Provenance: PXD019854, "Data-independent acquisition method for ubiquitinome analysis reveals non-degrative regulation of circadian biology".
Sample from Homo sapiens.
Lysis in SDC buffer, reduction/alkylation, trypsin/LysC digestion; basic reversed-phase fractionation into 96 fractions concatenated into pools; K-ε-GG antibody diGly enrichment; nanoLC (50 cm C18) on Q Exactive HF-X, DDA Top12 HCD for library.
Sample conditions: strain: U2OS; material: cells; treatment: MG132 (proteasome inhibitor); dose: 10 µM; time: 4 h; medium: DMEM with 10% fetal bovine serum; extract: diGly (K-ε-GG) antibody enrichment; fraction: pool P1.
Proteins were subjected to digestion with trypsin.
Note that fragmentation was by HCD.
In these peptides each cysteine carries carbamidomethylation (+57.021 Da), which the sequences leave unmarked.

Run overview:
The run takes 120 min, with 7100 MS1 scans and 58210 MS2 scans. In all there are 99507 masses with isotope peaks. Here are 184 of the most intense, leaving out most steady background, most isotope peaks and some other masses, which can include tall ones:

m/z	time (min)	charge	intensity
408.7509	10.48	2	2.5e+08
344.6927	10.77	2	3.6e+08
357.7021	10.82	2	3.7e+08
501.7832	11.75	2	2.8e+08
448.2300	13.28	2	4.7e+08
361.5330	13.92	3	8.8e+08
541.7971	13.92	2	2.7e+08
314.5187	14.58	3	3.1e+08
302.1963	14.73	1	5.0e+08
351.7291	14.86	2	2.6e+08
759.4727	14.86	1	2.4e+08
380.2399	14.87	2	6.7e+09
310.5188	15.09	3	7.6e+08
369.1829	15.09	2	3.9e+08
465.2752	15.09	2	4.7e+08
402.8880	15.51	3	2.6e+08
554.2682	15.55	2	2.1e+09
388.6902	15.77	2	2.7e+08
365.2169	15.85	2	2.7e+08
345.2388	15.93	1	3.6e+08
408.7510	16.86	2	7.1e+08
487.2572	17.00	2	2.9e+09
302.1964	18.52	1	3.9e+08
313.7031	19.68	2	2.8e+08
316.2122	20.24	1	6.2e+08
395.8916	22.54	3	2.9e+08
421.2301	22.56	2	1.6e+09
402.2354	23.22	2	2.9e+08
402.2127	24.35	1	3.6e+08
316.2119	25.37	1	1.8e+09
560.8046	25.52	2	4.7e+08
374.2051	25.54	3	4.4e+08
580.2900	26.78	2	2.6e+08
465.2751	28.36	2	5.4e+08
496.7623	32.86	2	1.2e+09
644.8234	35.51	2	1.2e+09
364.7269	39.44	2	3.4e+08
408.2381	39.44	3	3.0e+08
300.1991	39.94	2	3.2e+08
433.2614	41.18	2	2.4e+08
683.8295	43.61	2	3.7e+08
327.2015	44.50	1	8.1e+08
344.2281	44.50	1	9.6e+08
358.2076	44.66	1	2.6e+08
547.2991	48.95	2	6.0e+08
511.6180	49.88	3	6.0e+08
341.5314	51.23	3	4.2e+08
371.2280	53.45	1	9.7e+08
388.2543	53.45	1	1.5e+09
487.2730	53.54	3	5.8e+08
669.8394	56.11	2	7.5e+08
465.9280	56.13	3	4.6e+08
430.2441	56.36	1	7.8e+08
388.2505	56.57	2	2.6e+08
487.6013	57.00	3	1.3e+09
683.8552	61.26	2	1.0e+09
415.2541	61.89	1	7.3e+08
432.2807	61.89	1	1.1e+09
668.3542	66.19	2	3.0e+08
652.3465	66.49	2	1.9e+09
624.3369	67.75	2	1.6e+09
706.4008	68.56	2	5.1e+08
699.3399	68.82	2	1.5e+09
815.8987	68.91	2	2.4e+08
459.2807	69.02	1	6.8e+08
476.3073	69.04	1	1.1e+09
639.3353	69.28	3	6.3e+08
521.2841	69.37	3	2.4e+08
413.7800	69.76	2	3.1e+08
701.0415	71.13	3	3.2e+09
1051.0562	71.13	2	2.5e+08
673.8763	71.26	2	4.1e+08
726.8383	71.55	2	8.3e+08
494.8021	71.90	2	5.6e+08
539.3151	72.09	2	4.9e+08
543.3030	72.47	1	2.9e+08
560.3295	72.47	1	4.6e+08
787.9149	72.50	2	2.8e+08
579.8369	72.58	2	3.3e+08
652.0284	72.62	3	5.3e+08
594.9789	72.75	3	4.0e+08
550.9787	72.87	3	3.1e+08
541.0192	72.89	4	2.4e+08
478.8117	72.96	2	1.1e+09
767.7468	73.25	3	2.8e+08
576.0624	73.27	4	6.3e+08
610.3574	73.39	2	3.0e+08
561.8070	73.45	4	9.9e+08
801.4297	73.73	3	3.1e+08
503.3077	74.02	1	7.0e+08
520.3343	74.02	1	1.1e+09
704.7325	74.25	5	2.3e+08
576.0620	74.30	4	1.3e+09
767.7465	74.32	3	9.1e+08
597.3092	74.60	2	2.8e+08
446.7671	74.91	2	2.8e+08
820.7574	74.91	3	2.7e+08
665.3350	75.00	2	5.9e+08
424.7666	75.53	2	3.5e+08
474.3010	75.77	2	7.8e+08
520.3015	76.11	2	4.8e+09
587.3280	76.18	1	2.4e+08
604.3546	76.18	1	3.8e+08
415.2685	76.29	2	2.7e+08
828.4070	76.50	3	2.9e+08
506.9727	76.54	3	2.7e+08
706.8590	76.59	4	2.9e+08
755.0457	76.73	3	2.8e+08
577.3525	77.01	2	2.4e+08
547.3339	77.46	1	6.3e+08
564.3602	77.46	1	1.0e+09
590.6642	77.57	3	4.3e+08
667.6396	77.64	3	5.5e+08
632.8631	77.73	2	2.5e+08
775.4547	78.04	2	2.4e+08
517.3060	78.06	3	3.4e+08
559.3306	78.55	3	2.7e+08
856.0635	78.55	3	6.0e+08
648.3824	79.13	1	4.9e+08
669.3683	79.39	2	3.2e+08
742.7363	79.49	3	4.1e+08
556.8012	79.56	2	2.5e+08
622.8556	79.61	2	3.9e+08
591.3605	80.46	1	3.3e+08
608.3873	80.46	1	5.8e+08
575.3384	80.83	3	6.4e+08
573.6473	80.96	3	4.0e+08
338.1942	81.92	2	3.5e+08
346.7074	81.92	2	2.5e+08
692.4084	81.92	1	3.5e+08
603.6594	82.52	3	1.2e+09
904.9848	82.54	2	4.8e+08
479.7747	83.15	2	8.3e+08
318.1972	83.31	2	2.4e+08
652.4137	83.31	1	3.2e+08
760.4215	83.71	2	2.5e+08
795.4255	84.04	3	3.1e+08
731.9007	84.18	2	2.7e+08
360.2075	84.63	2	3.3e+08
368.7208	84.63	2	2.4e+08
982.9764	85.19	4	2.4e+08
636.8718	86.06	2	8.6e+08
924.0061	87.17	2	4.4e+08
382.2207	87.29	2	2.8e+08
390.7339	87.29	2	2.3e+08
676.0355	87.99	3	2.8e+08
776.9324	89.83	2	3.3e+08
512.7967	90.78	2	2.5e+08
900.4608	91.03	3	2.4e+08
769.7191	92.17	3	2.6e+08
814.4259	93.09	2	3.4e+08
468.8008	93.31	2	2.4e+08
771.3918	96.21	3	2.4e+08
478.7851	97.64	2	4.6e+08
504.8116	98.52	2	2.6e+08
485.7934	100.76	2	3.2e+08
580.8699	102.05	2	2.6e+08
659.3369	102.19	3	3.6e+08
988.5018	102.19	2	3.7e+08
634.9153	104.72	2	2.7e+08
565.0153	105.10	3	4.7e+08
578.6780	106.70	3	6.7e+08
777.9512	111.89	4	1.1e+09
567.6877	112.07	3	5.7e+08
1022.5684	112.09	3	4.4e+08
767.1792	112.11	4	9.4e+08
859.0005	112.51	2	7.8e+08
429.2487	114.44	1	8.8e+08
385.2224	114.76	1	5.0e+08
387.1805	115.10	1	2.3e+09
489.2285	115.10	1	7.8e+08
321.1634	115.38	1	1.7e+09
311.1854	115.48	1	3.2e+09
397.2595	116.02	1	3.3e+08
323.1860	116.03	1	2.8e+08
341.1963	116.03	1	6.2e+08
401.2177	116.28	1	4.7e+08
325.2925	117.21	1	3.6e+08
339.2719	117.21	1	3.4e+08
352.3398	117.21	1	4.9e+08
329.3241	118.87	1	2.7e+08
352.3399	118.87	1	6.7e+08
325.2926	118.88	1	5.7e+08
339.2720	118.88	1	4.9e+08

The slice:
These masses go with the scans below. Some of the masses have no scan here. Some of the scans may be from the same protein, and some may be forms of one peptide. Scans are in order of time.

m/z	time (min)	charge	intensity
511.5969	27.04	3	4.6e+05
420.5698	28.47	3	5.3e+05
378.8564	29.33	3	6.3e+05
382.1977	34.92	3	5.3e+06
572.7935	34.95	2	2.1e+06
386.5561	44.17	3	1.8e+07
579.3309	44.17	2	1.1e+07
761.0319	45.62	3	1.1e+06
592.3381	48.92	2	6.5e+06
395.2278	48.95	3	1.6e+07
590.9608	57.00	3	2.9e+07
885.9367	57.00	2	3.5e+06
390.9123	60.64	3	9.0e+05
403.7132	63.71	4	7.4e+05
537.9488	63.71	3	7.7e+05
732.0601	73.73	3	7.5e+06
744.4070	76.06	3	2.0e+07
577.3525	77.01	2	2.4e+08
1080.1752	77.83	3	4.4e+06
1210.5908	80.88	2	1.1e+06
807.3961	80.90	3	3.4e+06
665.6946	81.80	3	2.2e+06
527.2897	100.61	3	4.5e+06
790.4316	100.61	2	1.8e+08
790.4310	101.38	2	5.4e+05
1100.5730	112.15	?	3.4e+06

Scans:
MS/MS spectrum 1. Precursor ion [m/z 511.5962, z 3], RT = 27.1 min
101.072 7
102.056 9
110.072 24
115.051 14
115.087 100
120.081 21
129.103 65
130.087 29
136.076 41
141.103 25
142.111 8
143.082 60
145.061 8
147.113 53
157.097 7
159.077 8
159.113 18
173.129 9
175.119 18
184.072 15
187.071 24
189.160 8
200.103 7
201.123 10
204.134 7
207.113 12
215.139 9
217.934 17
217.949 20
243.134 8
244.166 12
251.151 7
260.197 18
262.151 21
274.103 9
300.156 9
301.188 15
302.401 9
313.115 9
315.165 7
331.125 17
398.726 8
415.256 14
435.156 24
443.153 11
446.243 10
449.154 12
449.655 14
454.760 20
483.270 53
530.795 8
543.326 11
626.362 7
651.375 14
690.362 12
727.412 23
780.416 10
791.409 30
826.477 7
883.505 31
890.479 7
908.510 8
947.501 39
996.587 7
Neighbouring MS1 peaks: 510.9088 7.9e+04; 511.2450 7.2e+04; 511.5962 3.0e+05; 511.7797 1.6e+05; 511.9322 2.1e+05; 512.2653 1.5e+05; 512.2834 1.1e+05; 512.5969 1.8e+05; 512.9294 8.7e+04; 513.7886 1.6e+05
Explained peaks:
102.056 Imm-E
115.087 a2+
129.103 y1-H2O+
130.087 y1-NH3+
143.082 b2+
147.113 y1+
200.103 b3+
244.166 y2+
274.103 int. SGE
300.156 int. GEL
301.188 y3+
331.125 int. GSGE
530.795 y9++
543.326 y4+
626.362 y5-CH4SO+
690.362 y5+
727.412 y6-CH4SO+
791.409 y6+
826.477 y7-CH4SO+
883.505 y8-CH4SO+
890.479 y7+
947.501 y8+
996.587 y9-CH4SO+
Proposed sequence: AAGSGELGVTM(ox)K(gg)GPK [near certain]
Protein: Filamin-B (FLNB, O75369)

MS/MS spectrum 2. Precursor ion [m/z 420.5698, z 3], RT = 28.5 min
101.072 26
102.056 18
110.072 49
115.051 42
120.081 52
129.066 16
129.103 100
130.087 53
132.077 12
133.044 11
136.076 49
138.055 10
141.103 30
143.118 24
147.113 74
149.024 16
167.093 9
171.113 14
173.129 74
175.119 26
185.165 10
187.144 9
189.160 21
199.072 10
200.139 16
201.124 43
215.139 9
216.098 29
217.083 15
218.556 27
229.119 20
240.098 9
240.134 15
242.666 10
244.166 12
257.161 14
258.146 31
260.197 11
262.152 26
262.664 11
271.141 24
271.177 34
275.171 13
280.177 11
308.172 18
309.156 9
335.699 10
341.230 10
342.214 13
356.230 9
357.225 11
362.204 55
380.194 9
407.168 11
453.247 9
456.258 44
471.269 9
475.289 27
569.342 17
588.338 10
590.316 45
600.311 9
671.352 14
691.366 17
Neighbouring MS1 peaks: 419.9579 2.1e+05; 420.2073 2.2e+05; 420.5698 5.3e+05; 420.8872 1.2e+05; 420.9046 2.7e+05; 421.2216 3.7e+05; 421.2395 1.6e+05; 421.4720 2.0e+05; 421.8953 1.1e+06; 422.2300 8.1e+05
Explained peaks:
101.072 Imm-Q
129.103 y1-H2O+
130.087 y1-NH3+
147.113 y1+
257.161 y2-H2O+
258.146 y2-NH3+
275.171 y2+
335.699 b5++
342.214 b2+
362.204 y3+
456.258 b3+
475.289 y4+
569.342 b4+
590.316 y5+
691.366 y6+
Proposed sequence: VK(gg)NITDISQK [near certain]
Protein: Leukemia inhibitory factor receptor (LIFR, P42702)

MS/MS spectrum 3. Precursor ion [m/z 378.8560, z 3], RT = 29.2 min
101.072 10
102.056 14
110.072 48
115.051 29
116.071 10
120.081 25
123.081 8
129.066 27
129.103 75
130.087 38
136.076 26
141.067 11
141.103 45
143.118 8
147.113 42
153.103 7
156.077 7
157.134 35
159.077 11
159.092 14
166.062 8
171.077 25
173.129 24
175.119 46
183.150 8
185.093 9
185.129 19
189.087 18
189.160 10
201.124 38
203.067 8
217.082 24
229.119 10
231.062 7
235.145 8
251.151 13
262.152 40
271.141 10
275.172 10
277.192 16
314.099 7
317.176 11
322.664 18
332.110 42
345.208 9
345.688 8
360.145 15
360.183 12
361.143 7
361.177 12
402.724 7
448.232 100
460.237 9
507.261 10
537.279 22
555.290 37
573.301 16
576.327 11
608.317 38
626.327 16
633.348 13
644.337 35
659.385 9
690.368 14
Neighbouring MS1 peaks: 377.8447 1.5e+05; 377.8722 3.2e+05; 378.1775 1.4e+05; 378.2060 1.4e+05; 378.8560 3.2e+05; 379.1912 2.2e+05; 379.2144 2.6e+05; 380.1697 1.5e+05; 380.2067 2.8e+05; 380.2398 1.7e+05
Explained peaks:
159.092 Imm-W
175.119 y1+
189.087 a2+
217.082 b2+
262.152 y2+
314.099 b3-H2O+
332.110 b3+
345.688 y4++
448.232 y3+
690.368 y4+
Proposed sequence: TDDLK(gg)WSR [very likely]
Protein: Citron Rho-interacting kinase (CIT, O14578)

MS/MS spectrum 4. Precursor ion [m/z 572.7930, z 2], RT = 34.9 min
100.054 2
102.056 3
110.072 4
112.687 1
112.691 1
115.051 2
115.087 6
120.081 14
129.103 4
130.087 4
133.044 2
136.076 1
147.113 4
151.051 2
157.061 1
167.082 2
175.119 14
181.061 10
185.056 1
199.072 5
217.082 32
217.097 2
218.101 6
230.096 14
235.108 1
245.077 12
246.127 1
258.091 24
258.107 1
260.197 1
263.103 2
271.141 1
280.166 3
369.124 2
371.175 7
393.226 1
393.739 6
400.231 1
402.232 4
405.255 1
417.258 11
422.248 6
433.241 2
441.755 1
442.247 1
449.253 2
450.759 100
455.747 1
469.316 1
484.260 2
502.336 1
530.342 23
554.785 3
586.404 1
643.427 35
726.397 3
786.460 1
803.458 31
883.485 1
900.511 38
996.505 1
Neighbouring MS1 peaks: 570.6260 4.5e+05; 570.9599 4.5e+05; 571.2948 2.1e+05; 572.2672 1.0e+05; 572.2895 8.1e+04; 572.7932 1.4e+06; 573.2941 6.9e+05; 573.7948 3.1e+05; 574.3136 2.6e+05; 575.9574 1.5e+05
Explained peaks:
102.056 Imm-E
133.044 Imm-C(cam)
175.119 y1+
217.082 a2+
230.096 int. PC-CO
245.077 b2+
258.091 int. PC
371.175 int. PCL
400.231 y2-NH3+
402.232 y5++
417.258 y2+
442.247 y6-NH3++
450.759 y6++
469.316 int. LLK(gg)
484.260 int. PCLL
530.342 y3+
643.427 y4+
726.397 int. PCLLK(gg)
803.458 y5+
883.485 y6-NH3+
900.511 y6+
Proposed sequence: DEPCLLK(gg)R [near certain]
Protein: Filamin-B (FLNB, O75369)

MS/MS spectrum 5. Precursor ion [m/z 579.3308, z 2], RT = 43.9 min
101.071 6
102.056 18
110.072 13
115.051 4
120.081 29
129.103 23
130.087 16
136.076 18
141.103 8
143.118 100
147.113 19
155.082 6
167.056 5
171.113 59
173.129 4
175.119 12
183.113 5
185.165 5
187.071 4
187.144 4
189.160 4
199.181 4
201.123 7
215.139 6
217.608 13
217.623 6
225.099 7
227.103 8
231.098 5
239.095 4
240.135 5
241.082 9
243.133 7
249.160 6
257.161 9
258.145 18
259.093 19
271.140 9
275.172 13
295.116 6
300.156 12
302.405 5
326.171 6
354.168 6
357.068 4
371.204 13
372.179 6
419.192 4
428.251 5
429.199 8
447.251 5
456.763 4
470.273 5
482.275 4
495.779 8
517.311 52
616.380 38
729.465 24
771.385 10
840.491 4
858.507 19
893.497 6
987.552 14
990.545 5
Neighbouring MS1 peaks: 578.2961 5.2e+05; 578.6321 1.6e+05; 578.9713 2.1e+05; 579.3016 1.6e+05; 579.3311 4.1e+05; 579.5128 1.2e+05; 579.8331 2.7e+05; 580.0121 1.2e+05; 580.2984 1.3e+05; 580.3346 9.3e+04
Explained peaks:
101.071 Imm-Q
102.056 Imm-E
129.103 y1-H2O+
130.087 y1-NH3+
143.118 a2+
147.113 y1+
171.113 b2+
215.139 int. LE-CO
231.098 int. EE-CO
241.082 int. EE-H2O
243.133 int. LE
257.161 y2-H2O+
258.145 y2-NH3+
259.093 int. EE
275.172 y2+
300.156 b3+
354.168 int. LEE-H2O
371.204 int. K(gg)Q
372.179 int. LEE
429.199 b4+
470.273 int. VK(gg)Q
517.311 y3+
616.380 y4+
729.465 y5+
840.491 y6-H2O+
858.507 y6+
987.552 y7+
Proposed sequence: GLEELVK(gg)QK [near certain]
Protein: Filamin-B (FLNB, O75369)

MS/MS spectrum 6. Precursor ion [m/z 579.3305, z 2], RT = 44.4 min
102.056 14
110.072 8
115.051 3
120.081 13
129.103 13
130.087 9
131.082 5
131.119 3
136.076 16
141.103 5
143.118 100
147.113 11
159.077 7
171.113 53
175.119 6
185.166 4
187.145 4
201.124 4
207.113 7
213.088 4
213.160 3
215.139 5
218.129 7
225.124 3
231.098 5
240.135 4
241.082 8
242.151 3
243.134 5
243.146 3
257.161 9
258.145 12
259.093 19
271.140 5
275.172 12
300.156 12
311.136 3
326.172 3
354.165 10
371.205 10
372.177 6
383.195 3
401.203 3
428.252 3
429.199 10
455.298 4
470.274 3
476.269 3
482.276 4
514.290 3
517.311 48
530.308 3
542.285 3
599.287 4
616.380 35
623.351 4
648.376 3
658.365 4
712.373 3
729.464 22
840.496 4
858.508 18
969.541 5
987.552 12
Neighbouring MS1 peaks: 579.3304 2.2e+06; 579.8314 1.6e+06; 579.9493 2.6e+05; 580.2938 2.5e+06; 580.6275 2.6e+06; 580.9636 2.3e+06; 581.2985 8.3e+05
The same precursor as scan 5. Recurring here: that scan's b4+, y1+, y2+, y3+, y4+, y5+, y6+ and y7+.
Explained peaks:
102.056 Imm-E
129.103 y1-H2O+
130.087 y1-NH3+
143.118 a2+
147.113 y1+
171.113 b2+
185.166 int. LV-CO
213.160 int. LV
215.139 int. LE-CO
225.124 int. LE-H2O
231.098 int. EE-CO
241.082 int. EE-H2O
243.134 int. LE
257.161 y2-H2O+
258.145 y2-NH3+
259.093 int. EE
275.172 y2+
300.156 b3+
354.165 int. LEE-H2O
371.205 int. K(gg)Q
372.177 int. LEE
401.203 a4+
429.199 b4+
455.298 int. LVK(gg)
470.274 int. VK(gg)Q
514.290 a5+
517.311 y3+
542.285 b5+
616.380 y4+
729.464 y5+
840.496 y6-H2O+
858.508 y6+
969.541 y7-H2O+
987.552 y7+
Proposed sequence: GLEELVK(gg)QK [near certain]
Protein: Filamin-B (FLNB, O75369)

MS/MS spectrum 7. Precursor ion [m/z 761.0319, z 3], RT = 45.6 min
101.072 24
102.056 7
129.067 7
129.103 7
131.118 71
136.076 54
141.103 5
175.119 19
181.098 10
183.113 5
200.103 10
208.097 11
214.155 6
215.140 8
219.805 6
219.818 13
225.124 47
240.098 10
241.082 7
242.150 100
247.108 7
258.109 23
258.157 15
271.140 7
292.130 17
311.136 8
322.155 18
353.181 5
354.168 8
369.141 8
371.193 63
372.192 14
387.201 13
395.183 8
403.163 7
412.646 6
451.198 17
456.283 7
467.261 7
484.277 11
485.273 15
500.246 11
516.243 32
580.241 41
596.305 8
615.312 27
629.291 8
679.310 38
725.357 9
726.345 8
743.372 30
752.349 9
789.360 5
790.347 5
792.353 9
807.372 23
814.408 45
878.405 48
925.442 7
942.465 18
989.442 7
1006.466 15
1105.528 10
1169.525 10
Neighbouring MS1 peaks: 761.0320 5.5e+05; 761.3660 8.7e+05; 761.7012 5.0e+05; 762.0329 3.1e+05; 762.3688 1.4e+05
Explained peaks:
101.072 Imm-Q
102.056 Imm-E
136.076 Imm-Y
175.119 y1+
200.103 int. QA
214.155 a2+
225.124 b2-NH3+
240.098 int. QE-H2O
242.150 b2+
258.109 int. QE
258.157 y2-CH4SO+
292.130 int. YQ
322.155 y2+
353.181 b3-H2O+
354.168 b3-NH3+
371.193 b3+
387.201 y3-CH4SO+
395.183 y6-H2O++
451.198 y3+
456.283 a4+
467.261 int. EIK(gg)-H2O
484.277 b4+
485.273 int. EIK(gg)
500.246 int. K(gg)EQ
516.243 y4-CH4SO+
580.241 y4+
615.312 y5-CH4SO+
629.291 int. K(gg)EQE
679.310 y5+
743.372 y6-CH4SO+
789.360 y6-H2O+
790.347 y6-NH3+
807.372 y6+
814.408 y7-CH4SO+
878.405 y7+
942.465 y8-CH4SO+
989.442 y8-NH3+
1006.466 y8+
1105.528 y9-CH4SO+
1169.525 y9+
Proposed sequence: LQEIK(gg)EQEYQAQVEEM(ox)R [near certain]
Protein: Citron Rho-interacting kinase (CIT, O14578)

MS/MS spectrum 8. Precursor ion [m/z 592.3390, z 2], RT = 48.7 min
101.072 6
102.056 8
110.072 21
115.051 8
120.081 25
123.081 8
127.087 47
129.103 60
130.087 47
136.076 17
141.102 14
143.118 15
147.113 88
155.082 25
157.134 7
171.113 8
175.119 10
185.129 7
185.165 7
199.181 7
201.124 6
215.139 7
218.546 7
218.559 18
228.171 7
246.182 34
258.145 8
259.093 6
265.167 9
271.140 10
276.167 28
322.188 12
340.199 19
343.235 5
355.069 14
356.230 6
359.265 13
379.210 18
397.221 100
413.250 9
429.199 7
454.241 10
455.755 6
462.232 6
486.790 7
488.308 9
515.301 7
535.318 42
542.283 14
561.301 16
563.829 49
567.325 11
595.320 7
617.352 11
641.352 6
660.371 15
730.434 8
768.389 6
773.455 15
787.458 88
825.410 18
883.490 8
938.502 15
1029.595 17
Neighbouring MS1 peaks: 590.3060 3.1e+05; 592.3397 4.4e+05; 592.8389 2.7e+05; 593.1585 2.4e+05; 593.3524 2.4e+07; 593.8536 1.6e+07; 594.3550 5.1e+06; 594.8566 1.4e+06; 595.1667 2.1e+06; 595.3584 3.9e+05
Explained peaks:
102.056 Imm-E
127.087 a2+
129.103 y1-H2O+
130.087 y1-NH3+
143.118 int. GL-CO
147.113 y1+
155.082 b2+
171.113 int. GL
228.171 y2-H2O+
246.182 y2+
259.093 int. EE
340.199 int. PK(gg)
359.265 y3+
379.210 b3-H2O+
397.221 b3+
413.250 int. K(gg)GL
429.199 int. GLEE
454.241 b4+
488.308 y4+
515.301 y8++
563.829 y9++
567.325 b5+
617.352 y5+
730.434 y6+
768.389 int. PK(gg)GLEE
787.458 y7+
825.410 b7+
938.502 b8+
1029.595 y8+
Proposed sequence: GPK(gg)GLEELVK [near certain]
Protein: Filamin-B (FLNB, O75369)

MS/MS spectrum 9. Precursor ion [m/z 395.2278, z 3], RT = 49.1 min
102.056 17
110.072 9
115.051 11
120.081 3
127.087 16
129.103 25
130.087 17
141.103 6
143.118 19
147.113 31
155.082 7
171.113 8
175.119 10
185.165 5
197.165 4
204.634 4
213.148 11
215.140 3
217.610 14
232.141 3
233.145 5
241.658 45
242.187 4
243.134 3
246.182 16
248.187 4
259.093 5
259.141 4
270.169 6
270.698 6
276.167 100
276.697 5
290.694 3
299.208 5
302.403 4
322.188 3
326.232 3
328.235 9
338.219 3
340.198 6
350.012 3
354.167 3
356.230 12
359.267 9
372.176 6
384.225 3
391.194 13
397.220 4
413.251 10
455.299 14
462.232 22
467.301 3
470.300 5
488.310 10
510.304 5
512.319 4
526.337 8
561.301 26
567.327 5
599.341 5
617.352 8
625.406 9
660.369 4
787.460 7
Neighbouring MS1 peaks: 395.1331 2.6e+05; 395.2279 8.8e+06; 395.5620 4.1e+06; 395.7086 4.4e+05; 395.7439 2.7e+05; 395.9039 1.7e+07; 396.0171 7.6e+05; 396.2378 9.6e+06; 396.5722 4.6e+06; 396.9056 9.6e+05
Same neutral mass as scan 8, in a different charge state and at about the same time. Shared peaks include scan 8's b3+, b5+, y1+, y2+, y3+, y4+, y5+ and y7+.
Explained peaks:
102.056 Imm-E
127.087 a2+
129.103 y1-H2O+
130.087 y1-NH3+
147.113 y1+
155.082 b2+
246.182 y2+
354.167 int. LEE-H2O
359.267 y3+
372.176 int. LEE
397.220 b3+
413.251 int. K(gg)GL
470.300 y4-H2O+
488.310 y4+
510.304 int. PK(gg)GL
567.327 b5+
599.341 y5-H2O+
617.352 y5+
787.460 y7+
Proposed sequence: GPK(gg)GLEELVK [near certain]
Protein: Filamin-B (FLNB, O75369)

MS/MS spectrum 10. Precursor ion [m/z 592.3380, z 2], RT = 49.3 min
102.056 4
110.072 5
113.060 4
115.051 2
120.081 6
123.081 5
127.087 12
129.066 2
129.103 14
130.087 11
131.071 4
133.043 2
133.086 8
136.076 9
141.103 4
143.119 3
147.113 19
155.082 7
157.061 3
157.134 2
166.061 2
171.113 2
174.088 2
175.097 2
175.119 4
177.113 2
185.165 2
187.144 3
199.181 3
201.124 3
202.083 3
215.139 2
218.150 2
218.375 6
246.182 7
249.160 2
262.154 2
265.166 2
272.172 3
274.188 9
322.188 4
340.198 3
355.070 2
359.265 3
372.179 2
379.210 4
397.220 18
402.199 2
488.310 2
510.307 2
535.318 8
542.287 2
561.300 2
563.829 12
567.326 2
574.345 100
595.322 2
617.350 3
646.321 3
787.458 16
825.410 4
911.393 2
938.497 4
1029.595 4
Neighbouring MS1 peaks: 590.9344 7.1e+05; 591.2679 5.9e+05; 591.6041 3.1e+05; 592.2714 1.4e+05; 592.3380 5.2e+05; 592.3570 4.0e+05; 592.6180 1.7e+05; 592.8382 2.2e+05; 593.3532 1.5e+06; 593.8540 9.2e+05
Same neutral mass as scan 9, at another charge and at about the same time. Shared peaks include that scan's b3+, b5+, y1+, y2+, y3+, y4+, y5+ and y7+.
Explained peaks:
102.056 Imm-E
127.087 a2+
129.103 y1-H2O+
130.087 y1-NH3+
147.113 y1+
155.082 b2+
246.182 y2+
359.265 y3+
372.179 int. LEE
379.210 b3-H2O+
397.220 b3+
488.310 y4+
510.307 int. PK(gg)GL
563.829 y9++
567.326 b5+
617.350 y5+
787.458 y7+
825.410 b7+
938.497 b8+
1029.595 y8+
Proposed sequence: GPK(gg)GLEELVK [near certain]
Protein: Filamin-B (FLNB, O75369)

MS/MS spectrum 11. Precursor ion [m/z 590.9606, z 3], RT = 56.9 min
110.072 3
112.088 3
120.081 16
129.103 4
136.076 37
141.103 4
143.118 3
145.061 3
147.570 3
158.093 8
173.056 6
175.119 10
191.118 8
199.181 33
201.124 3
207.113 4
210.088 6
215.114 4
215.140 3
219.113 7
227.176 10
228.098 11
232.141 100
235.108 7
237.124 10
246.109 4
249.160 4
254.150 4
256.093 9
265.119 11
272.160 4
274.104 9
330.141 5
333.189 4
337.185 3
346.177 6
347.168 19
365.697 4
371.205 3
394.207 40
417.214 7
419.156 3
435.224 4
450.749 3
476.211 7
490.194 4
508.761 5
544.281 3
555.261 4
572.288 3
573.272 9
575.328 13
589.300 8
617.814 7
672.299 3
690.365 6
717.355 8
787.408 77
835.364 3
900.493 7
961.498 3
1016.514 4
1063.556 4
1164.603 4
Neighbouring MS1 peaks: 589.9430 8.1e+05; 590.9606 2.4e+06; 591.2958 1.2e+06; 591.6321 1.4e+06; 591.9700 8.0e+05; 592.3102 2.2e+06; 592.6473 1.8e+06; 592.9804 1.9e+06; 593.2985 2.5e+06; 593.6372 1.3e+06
Explained peaks:
112.088 Imm-R-NH3
136.076 Imm-Y
145.061 a2+
158.093 y1-NH3+
173.056 b2+
175.119 y1+
201.124 int. VT
207.113 int. YA-CO
215.114 y2-NH3+
232.141 y2+
235.108 int. YA
237.124 int. TY-CO
246.109 a3+
254.150 int. AVT-H2O
256.093 b3-H2O+
265.119 int. TY
272.160 int. AVT
274.104 b3+
333.189 y3+
394.207 y6++
419.156 b4-H2O+
435.224 int. TYAV
450.749 y7++
490.194 b5-H2O+
575.328 y4+
787.408 y6+
900.493 y7+
1063.556 y8+
1164.603 y9+
Proposed sequence: DGTYAVTYIPDK(gg)TGR [near certain]
Protein: Filamin-B (FLNB, O75369)

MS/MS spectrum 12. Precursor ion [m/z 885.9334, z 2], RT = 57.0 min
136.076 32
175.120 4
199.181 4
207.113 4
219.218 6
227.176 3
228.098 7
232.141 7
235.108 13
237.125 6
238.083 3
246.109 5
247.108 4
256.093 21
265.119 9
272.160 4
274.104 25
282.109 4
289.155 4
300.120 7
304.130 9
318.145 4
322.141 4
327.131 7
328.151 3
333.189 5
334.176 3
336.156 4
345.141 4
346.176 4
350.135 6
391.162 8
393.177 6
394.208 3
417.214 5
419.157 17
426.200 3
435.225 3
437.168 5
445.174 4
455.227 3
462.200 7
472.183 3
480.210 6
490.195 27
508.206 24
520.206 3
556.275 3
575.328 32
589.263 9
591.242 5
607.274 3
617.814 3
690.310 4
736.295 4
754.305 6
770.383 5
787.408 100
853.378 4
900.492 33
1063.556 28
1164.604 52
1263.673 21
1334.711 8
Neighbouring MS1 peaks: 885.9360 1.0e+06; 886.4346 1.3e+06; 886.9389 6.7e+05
Same neutral mass as scan 11, in a different charge state and at about the same time. Shared peaks include scan 11's y1+, y2+, y3+, y4+, y6+, y7+, y8+ and y9+.
Explained peaks:
136.076 Imm-Y
175.120 y1+
207.113 int. YA-CO
232.141 y2+
235.108 int. YA
237.125 int. TY-CO
246.109 a3+
247.108 int. TY-H2O
256.093 b3-H2O+
265.119 int. TY
272.160 int. AVT
274.104 b3+
304.130 int. GTY-H2O
318.145 int. TYA-H2O
322.141 int. GTY
333.189 y3+
334.176 int. YAV
336.156 int. TYA
393.177 int. GTYA
419.157 b4-H2O+
435.225 int. TYAV
437.168 b4+
455.227 int. PDK(gg)
480.210 a5+
490.195 b5-H2O+
508.206 b5+
556.275 int. PDK(gg)T
575.328 y4+
589.263 b6-H2O+
607.274 b6+
690.310 b7-H2O+
787.408 y6+
853.378 b8-H2O+
900.492 y7+
1063.556 y8+
1164.604 y9+
1263.673 y10+
1334.711 y11+
Proposed sequence: DGTYAVTYIPDK(gg)TGR [very likely]
Protein: Filamin-B (FLNB, O75369)

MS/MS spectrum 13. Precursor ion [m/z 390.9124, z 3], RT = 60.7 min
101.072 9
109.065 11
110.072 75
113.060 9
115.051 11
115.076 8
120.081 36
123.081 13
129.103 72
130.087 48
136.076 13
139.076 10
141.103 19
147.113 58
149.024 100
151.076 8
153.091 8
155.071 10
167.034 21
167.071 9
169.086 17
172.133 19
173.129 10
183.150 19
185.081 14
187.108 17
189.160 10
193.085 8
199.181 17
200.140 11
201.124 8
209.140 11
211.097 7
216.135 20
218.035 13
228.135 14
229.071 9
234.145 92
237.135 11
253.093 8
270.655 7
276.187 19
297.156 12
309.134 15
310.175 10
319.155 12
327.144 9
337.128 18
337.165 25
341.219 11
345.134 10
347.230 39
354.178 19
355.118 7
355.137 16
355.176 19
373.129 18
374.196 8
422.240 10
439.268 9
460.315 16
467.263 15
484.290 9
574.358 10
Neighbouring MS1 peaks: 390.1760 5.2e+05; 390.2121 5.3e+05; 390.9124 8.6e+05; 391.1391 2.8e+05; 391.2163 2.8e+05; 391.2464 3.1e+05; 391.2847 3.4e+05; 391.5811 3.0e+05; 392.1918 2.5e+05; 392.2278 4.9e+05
Explained peaks:
101.072 a1+
129.103 y1-H2O+
130.087 y1-NH3+
147.113 y1+
216.135 y2-H2O+
234.145 y2+
341.219 int. LLN
347.230 y3+
354.178 b2-NH3+
460.315 y4+
467.263 b3-NH3+
484.290 b3+
574.358 y5+
Proposed sequence: QK(gg)LLNLISK [near certain]
Protein: Phorbol-12-myristate-13-acetate-induced protein 1 (PMAIP1, Q13794)

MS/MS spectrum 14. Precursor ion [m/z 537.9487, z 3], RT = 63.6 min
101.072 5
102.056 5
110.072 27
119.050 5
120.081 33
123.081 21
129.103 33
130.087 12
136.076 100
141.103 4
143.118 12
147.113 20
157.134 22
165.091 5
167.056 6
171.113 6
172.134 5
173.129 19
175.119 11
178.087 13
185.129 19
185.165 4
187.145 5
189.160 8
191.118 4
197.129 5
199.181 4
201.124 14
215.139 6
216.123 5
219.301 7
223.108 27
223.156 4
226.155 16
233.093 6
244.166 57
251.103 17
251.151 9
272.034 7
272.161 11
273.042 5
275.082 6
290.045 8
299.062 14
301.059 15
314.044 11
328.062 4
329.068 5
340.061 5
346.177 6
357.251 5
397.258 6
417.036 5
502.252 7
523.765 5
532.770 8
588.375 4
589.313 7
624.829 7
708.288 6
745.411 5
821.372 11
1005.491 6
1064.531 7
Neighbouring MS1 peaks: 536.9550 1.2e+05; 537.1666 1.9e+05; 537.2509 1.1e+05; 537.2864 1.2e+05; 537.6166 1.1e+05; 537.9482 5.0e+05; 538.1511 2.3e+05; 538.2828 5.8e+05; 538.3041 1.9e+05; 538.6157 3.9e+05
Explained peaks:
110.072 Imm-H
129.103 y1-H2O+
130.087 y1-NH3+
136.076 Imm-Y
147.113 y1+
157.134 int. IA-CO
173.129 int. SI-CO
185.129 int. IA
187.145 int. IT-CO
197.129 int. IT-H2O
201.124 int. SI
215.139 int. IT
223.108 a2+
223.156 int. HI-CO
226.155 y2-H2O+
233.093 b2-H2O+
244.166 y2+
251.103 b2+
251.151 int. HI
272.161 int. SIA
346.177 b3-H2O+
357.251 y3+
523.765 y9-H2O++
532.770 y9++
589.313 y10++
624.829 y11++
745.411 y7+
1064.531 y9+
Proposed sequence: YSIAITW(diox)GGHHIPK [very likely]
Protein: Filamin-B (FLNB, O75369)

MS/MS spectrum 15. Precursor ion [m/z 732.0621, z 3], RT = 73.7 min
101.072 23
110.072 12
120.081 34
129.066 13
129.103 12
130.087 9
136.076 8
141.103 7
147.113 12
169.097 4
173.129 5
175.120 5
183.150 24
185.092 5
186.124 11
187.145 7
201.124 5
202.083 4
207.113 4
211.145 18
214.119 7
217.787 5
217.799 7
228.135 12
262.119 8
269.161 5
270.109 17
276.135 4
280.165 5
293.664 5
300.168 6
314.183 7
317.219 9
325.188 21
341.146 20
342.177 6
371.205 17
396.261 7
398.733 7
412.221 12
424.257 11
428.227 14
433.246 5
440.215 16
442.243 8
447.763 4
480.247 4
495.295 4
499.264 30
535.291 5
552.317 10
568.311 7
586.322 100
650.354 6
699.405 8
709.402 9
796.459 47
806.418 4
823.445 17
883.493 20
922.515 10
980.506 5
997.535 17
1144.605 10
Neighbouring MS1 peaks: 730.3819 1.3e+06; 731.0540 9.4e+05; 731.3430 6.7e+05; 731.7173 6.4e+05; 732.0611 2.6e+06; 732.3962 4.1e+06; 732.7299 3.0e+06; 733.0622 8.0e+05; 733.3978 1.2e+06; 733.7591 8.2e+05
Explained peaks:
101.072 a2+
120.081 Imm-F
129.066 b2+
129.103 y1-H2O+
130.087 y1-NH3+
141.103 int. AP-CO
147.113 y1+
169.097 int. AP
183.150 int. PL-CO
185.092 int. SP
186.124 int. NV-CO
202.083 int. NS
211.145 int. PL
214.119 int. NV
228.135 int. LN
262.119 int. FN
270.109 int. PGD
276.135 int. QF
293.664 y6++
300.168 int. GK(gg)
314.183 int. K(gg)A
317.219 y3+
325.188 int. PLN
341.146 int. PGDA
342.177 int. NVQ
371.205 int. AGK(gg)
398.733 y8++
412.221 b8++
424.257 int. PLNV
428.227 b4+
433.246 y9-H2O++
440.215 int. PGDAV
442.243 int. AGK(gg)A
480.247 int. PLPGD
499.264 b5+
552.317 int. PLNVQ
568.311 y6-H2O+
586.322 y6+
699.405 y7+
709.402 b7+
796.459 y8+
806.418 b8-NH3+
823.445 b8+
883.493 y9+
922.515 b9+
980.506 y10-NH3+
997.535 y10+
1144.605 y11+
Proposed sequence: GAGK(gg)APLNVQFNSPLPGDAVK [near certain]
Protein: Filamin-B (FLNB, O75369)

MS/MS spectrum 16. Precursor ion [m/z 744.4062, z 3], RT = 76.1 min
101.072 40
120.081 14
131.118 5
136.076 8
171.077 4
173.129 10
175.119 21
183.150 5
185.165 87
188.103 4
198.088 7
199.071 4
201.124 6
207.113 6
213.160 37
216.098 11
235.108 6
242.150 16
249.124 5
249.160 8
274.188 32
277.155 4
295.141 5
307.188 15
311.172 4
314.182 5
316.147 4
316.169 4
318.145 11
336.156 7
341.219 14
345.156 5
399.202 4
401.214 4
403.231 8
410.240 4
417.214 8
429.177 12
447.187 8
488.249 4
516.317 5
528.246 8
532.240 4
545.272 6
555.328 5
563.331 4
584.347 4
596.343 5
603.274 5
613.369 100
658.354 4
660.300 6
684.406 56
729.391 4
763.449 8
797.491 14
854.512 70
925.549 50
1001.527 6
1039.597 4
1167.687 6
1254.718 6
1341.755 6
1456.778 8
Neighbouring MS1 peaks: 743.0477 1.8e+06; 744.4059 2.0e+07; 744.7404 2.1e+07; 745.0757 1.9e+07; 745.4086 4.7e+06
Explained peaks:
101.072 Imm-Q
120.081 Imm-F
173.129 int. TV-CO
175.119 y1+
185.165 a2+
188.103 int. QS-CO
198.088 int. QS-H2O
201.124 int. TV
207.113 int. SF-CO
213.160 b2+
216.098 int. QS
235.108 int. SF
242.150 int. LQ
249.124 int. FT
274.188 y2+
307.188 y5++
314.182 int. K(gg)A
318.145 int. SFT-H2O
336.156 int. SFT
341.219 b3+
399.202 int. SSK(gg)-H2O
401.214 int. SK(gg)A
403.231 y3+
410.240 b4-H2O+
417.214 int. SSK(gg)
488.249 int. SSK(gg)A
516.317 y4+
532.240 int. DSSK(gg)
584.347 y10++
596.343 y5-NH3+
613.369 y5+
658.354 b6-H2O+
684.406 y6+
797.491 y7+
854.512 y8+
925.549 y9+
1001.527 y18-NH3++
1167.687 y10+
1254.718 y11+
1341.755 y12+
1456.778 y13+
Proposed sequence: VLQSFTVDSSK(gg)AGLAPLEVR [near certain]
Protein: Filamin-B (FLNB, O75369)

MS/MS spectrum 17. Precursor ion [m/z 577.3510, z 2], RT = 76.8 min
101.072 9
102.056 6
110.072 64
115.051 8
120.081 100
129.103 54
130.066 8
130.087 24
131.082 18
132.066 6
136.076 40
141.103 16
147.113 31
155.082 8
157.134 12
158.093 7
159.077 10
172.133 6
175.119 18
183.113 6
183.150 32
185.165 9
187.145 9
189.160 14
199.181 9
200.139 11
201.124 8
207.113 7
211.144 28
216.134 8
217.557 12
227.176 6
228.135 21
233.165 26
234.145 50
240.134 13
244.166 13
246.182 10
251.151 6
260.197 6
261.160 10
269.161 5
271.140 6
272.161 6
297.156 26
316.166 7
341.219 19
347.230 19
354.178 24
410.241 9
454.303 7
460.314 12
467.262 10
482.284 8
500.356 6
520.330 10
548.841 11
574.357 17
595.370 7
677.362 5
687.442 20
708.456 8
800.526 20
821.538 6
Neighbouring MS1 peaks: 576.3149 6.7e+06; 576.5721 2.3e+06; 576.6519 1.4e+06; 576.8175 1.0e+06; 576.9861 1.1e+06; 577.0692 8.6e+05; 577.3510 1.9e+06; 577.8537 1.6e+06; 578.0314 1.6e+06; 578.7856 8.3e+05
Compared with scan 13, this peptide measures about 17.03 Da lighter. Recurring here: scan 13's y1+, y2+, y3+, y4+ and y5+. Moved by the same mass: that scan's b3+ to 467.262.
Explained peaks:
101.072 Imm-Q
129.103 y1-H2O+
130.087 y1-NH3+
147.113 y1+
216.134 y2-H2O+
234.145 y2+
341.219 int. LLN
347.230 y3+
354.178 b2+
454.303 int. LLNL
460.314 y4+
467.262 b3+
574.357 y5+
677.362 b5-NH3+
687.442 y6+
800.526 y7+
Proposed sequence: (pyro)-QK(gg)LLNLISK [near certain]
Protein: Phorbol-12-myristate-13-acetate-induced protein 1 (PMAIP1, Q13794)

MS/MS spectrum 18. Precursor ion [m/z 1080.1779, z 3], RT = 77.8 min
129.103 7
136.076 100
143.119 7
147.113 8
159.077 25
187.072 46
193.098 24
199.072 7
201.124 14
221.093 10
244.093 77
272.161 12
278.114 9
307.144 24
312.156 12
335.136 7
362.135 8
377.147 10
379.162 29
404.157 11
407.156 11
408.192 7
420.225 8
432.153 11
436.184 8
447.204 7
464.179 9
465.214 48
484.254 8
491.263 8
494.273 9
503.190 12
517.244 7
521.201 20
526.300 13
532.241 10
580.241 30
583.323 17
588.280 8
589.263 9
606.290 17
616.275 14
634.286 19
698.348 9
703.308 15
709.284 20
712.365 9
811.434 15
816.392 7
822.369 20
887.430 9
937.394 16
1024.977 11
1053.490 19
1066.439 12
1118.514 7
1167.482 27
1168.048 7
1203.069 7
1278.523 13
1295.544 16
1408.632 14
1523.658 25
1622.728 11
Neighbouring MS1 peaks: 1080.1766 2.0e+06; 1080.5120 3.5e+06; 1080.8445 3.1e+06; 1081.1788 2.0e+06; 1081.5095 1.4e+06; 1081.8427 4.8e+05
Explained peaks:
129.103 y1-H2O+
136.076 Imm-Y
147.113 y1+
159.077 a2+
187.072 b2+
193.098 int. GY-CO
201.124 int. IS
221.093 int. GY
244.093 b3+
272.161 int. SLA
278.114 int. GYG
307.144 y2+
335.136 int. GYGG
379.162 a4+
407.156 b4+
408.192 y3+
436.184 a5+
447.204 y4-H2O+
464.179 b5+
465.214 y4+
484.254 int. GPSK(gg)
503.190 b6-H2O+
521.201 b6+
526.300 int. PSK(gg)V
580.241 y5+
606.290 a7+
616.275 b7-H2O+
634.286 b7+
703.308 b8-H2O+
709.284 y6+
816.392 b9-H2O+
822.369 y7+
887.430 b10-H2O+
937.394 y8+
1024.977 y17++
1053.490 y18++
1066.439 y9+
1167.482 y10+
1203.069 y21++
1278.523 y11-NH3+
1295.544 y11+
1408.632 y12+
1523.658 y13+
1622.728 y14+
Proposed sequence: DAGYGGISLAVEGPSK(gg)VDIQTEDLEDGTCK [near certain]
Protein: Filamin-B (FLNB, O75369)

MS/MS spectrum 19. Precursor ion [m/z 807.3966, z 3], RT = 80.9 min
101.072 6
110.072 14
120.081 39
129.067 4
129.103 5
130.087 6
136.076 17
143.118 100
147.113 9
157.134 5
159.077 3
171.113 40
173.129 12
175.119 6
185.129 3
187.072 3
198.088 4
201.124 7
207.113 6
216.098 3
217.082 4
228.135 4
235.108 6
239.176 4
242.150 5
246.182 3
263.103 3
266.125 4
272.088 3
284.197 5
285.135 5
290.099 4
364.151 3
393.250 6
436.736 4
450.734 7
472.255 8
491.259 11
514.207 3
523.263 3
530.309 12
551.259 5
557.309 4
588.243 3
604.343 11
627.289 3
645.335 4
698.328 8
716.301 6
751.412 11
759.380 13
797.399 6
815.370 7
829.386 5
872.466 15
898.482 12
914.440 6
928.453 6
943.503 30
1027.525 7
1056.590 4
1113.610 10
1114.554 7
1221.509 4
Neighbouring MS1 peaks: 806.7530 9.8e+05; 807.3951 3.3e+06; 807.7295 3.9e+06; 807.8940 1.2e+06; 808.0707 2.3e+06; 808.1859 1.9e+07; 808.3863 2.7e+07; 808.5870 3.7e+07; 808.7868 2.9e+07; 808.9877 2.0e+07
Explained peaks:
101.072 Imm-Q
120.081 Imm-F
136.076 Imm-Y
175.119 y1+
198.088 int. GTG-H2O
207.113 a2+
216.098 int. GTG
235.108 b2+
364.151 int. SEF
491.259 y4+
604.343 y5+
751.412 y6+
898.482 y7+
1027.525 y8+
1114.554 y9+
Proposed sequence: AYGTGLEGGTTGIQSEFFINTTR [very likely]
Protein: Filamin-B (FLNB, O75369)

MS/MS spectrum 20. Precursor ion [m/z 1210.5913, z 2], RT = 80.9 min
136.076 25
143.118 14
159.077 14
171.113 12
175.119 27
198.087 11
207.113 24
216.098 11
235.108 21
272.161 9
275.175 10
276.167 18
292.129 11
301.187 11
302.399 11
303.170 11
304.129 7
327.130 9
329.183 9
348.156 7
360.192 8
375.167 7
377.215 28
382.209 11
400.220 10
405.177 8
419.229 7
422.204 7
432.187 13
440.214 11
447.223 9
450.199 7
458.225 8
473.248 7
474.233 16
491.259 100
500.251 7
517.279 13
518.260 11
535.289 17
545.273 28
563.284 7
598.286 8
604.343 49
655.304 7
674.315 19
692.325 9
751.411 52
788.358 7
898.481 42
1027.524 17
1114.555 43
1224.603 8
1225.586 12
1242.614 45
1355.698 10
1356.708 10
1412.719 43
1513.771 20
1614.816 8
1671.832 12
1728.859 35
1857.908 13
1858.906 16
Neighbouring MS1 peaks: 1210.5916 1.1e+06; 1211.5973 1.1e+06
Same neutral mass as scan 19, in a different charge state and at about the same time. Shared peaks include that scan's b2+, y1+, y4+, y5+, y6+, y7+, y8+ and y9+.
Explained peaks:
136.076 Imm-Y
143.118 int. GL-CO
159.077 int. GT
171.113 int. GL
175.119 y1+
198.087 int. QS-H2O
207.113 a2+
216.098 int. QS
235.108 b2+
272.161 int. TGL
276.167 y2+
292.129 b3+
329.183 int. IQS
360.192 y3-NH3+
375.167 b4-H2O+
377.215 y3+
400.220 int. TGIQ
422.204 a5+
432.187 b5-H2O+
450.199 b5+
458.225 int. IQSE
473.248 y4-H2O+
474.233 y4-NH3+
491.259 y4+
535.289 a6+
545.273 b6-H2O+
563.284 b6+
604.343 y5+
674.315 b7-H2O+
692.325 b7+
751.411 y6+
788.358 b9-H2O+
898.481 y7+
1027.524 y8+
1114.555 y9+
1224.603 y10-H2O+
1225.586 y10-NH3+
1242.614 y10+
1355.698 y11+
1356.708 y11+ isotope
1412.719 y12+
1513.771 y13+
1614.816 y14+
1671.832 y15+
1728.859 y16+
1857.908 y17+
1858.906 y17+ isotope
Proposed sequence: AYGTGLEGGTTGIQSEFFINTTR [near certain]
Protein: Filamin-B (FLNB, O75369)

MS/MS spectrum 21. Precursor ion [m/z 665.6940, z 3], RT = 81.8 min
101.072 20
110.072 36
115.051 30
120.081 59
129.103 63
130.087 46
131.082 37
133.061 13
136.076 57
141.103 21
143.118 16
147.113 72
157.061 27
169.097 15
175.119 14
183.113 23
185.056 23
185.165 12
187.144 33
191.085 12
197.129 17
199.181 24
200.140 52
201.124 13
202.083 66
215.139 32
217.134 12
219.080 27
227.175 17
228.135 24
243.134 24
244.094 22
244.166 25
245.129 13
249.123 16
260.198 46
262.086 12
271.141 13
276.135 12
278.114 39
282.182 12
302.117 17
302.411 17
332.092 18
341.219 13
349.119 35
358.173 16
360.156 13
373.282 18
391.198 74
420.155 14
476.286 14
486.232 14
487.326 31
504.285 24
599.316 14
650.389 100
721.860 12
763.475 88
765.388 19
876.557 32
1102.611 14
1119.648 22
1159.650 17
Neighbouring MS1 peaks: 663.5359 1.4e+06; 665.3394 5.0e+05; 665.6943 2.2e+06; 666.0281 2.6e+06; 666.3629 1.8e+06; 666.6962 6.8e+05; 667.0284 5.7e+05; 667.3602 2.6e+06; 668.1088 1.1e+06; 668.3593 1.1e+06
Explained peaks:
101.072 Imm-Q
129.103 y1-H2O+
130.087 y1-NH3+
136.076 Imm-Y
147.113 y1+
185.056 b2-NH3+
187.144 y3++
191.085 int. M(ox)A-CO
197.129 int. TL-H2O
199.181 int. LI-CO
200.140 int. NL-CO
202.083 b2+
215.139 int. TL
219.080 int. M(ox)A
227.175 int. LI
228.135 int. NL
244.094 int. DQ
244.166 y4++
260.198 y2+
262.086 int. NM(ox)
278.114 int. YN
332.092 b3-NH3+
341.219 int. NLL
349.119 b3+
358.173 int. K(gg)D
373.282 y3+
391.198 int. IYN
420.155 b4+
486.232 int. K(gg)DQ
487.326 y4+
504.285 int. LIYN
599.316 int. LK(gg)DQ
650.389 y5+
763.475 y6+
876.557 y7+
1102.611 y9-NH3+
1119.648 y9+
Proposed sequence: SNM(ox)ATLK(gg)DQLIYNLLK [near certain]
Protein: Isoform 3 of L-lactate dehydrogenase A chain (LDHA, P00338-3)

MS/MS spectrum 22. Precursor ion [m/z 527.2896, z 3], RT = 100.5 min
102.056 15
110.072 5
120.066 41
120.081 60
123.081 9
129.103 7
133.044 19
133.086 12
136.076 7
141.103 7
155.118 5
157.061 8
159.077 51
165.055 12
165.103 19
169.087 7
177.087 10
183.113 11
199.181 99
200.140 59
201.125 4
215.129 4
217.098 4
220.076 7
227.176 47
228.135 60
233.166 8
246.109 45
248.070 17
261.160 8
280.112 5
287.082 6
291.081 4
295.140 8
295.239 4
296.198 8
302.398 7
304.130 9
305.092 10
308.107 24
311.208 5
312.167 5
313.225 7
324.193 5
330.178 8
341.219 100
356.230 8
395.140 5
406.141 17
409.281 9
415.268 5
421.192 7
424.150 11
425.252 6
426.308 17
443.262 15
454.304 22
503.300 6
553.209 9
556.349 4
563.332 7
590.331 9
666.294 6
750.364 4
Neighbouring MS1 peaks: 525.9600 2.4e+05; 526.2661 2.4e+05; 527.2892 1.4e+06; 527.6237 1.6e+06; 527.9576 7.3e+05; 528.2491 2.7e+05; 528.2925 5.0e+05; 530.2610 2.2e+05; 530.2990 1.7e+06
Explained peaks:
102.056 y1-H2O+
120.066 y1+
120.081 Imm-F
133.044 Imm-C(cam)
159.077 y2-H2O+
177.087 y2+
183.113 int. IS-H2O
199.181 a2+
200.140 int. LN-CO
201.125 int. IS
220.076 int. CS-CO
227.176 b2+
228.135 int. LN
233.166 int. LF-CO
246.109 y3-H2O+
248.070 int. CS
261.160 int. LF
280.112 int. FC-CO
287.082 int. CSG-H2O
305.092 int. CSG
308.107 int. FC
312.167 int. SK(gg)-H2O
313.225 a3+
324.193 b3-NH3+
330.178 int. SK(gg)
341.219 b3+
356.230 int. K(gg)L
395.140 int. FCS
406.141 y4-H2O+
421.192 int. LFC
424.150 y4+
425.252 int. ISK(gg)-H2O
426.308 a4+
443.262 int. ISK(gg)
454.304 b4+
503.300 int. K(gg)LF
553.209 y5-H2O+
556.349 int. LISK(gg)
590.331 int. SK(gg)LF
666.294 y6-H2O+
Proposed sequence: LLNLISK(gg)LFCSGT [near certain]
Protein: Phorbol-12-myristate-13-acetate-induced protein 1 (PMAIP1, Q13794)

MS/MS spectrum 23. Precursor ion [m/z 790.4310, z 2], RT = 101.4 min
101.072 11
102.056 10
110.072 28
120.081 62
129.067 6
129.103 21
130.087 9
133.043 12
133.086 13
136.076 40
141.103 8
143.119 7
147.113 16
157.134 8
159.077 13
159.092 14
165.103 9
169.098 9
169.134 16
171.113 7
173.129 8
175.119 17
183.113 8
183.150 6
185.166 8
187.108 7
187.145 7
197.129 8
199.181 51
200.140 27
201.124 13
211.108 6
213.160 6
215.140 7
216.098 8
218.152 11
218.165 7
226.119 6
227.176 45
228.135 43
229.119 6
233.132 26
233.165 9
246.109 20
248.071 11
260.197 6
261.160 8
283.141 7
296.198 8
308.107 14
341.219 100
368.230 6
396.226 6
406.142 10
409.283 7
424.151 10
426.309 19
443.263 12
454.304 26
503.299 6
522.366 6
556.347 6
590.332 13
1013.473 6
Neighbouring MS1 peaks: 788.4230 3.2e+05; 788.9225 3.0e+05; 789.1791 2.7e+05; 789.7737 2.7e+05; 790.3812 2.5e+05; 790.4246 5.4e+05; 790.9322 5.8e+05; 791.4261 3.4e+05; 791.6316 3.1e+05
Same neutral mass as scan 22, at another charge. Recurring here: scan 22's b2+, b3+, b4+ and y4+.
Explained peaks:
102.056 y1-H2O+
120.081 Imm-F
133.043 Imm-C(cam)
159.077 y2-H2O+
199.181 a2+
227.176 b2+
246.109 y3-H2O+
341.219 b3+
406.142 y4-H2O+
424.151 y4+
426.309 a4+
443.263 int. ISK(gg)
454.304 b4+
503.299 int. K(gg)LF
556.347 int. LISK(gg)
590.332 int. SK(gg)LF
1013.473 y8+
Proposed sequence: LLNLISK(gg)LFCSGT [very likely]
Protein: Phorbol-12-myristate-13-acetate-induced protein 1 (PMAIP1, Q13794)

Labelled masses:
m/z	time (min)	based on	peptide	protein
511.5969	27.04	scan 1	AAGSGELGVTM(ox)K(gg)GPK	FLNB
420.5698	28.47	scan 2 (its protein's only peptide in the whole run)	VK(gg)NITDISQK	LIFR (rests on one peptide)
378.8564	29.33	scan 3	TDDLK(gg)WSR	CIT
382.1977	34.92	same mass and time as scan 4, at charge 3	DEPCLLK(gg)R	FLNB
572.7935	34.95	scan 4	DEPCLLK(gg)R	FLNB
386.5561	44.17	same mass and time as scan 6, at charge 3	GLEELVK(gg)QK	FLNB
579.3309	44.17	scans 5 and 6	GLEELVK(gg)QK	FLNB
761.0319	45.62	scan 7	LQEIK(gg)EQEYQAQVEEM(ox)R	CIT
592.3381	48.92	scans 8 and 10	GPK(gg)GLEELVK	FLNB
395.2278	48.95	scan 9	GPK(gg)GLEELVK	FLNB
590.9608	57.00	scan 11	DGTYAVTYIPDK(gg)TGR	FLNB
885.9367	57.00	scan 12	DGTYAVTYIPDK(gg)TGR	FLNB
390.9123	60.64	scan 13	QK(gg)LLNLISK	PMAIP1
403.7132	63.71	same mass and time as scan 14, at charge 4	YSIAITW(diox)GGHHIPK	FLNB
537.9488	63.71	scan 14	YSIAITW(diox)GGHHIPK	FLNB
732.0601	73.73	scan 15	GAGK(gg)APLNVQFNSPLPGDAVK	FLNB
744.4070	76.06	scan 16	VLQSFTVDSSK(gg)AGLAPLEVR	FLNB
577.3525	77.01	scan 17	(pyro)-QK(gg)LLNLISK	PMAIP1
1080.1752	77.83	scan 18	DAGYGGISLAVEGPSK(gg)VDIQTEDLEDGTCK	FLNB
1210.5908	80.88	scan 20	AYGTGLEGGTTGIQSEFFINTTR	FLNB
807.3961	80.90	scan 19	AYGTGLEGGTTGIQSEFFINTTR	FLNB
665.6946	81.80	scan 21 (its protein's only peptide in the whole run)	SNM(ox)ATLK(gg)DQLIYNLLK	LDHA (rests on one peptide)
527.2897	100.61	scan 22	LLNLISK(gg)LFCSGT	PMAIP1
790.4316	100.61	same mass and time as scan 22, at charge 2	LLNLISK(gg)LFCSGT	PMAIP1
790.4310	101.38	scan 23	LLNLISK(gg)LFCSGT	PMAIP1
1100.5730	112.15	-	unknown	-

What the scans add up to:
- Scans 1, 4, 5, 6, 8, 9, 10, 11, 12, 14, 15, 16, 18, 19 and 20: 10 peptides of Filamin-B (FLNB, O75369). These scans cover residues 481-504, 523-536, 874-894, 1439-1458, 1573-1587, 1949-1956, 2029-2058 and 2389-2411 of its 2602 residues.
- Scans 3 and 7: 2 peptides of Citron Rho-interacting kinase (CIT, O14578). These scans cover residues 549-565 and 1820-1827 of its 2027 residues.
- Scans 13, 17, 22 and 23: 2 peptides of Phorbol-12-myristate-13-acetate-induced protein 1 (PMAIP1, Q13794). These scans cover residues 40-54 of its 54 residues.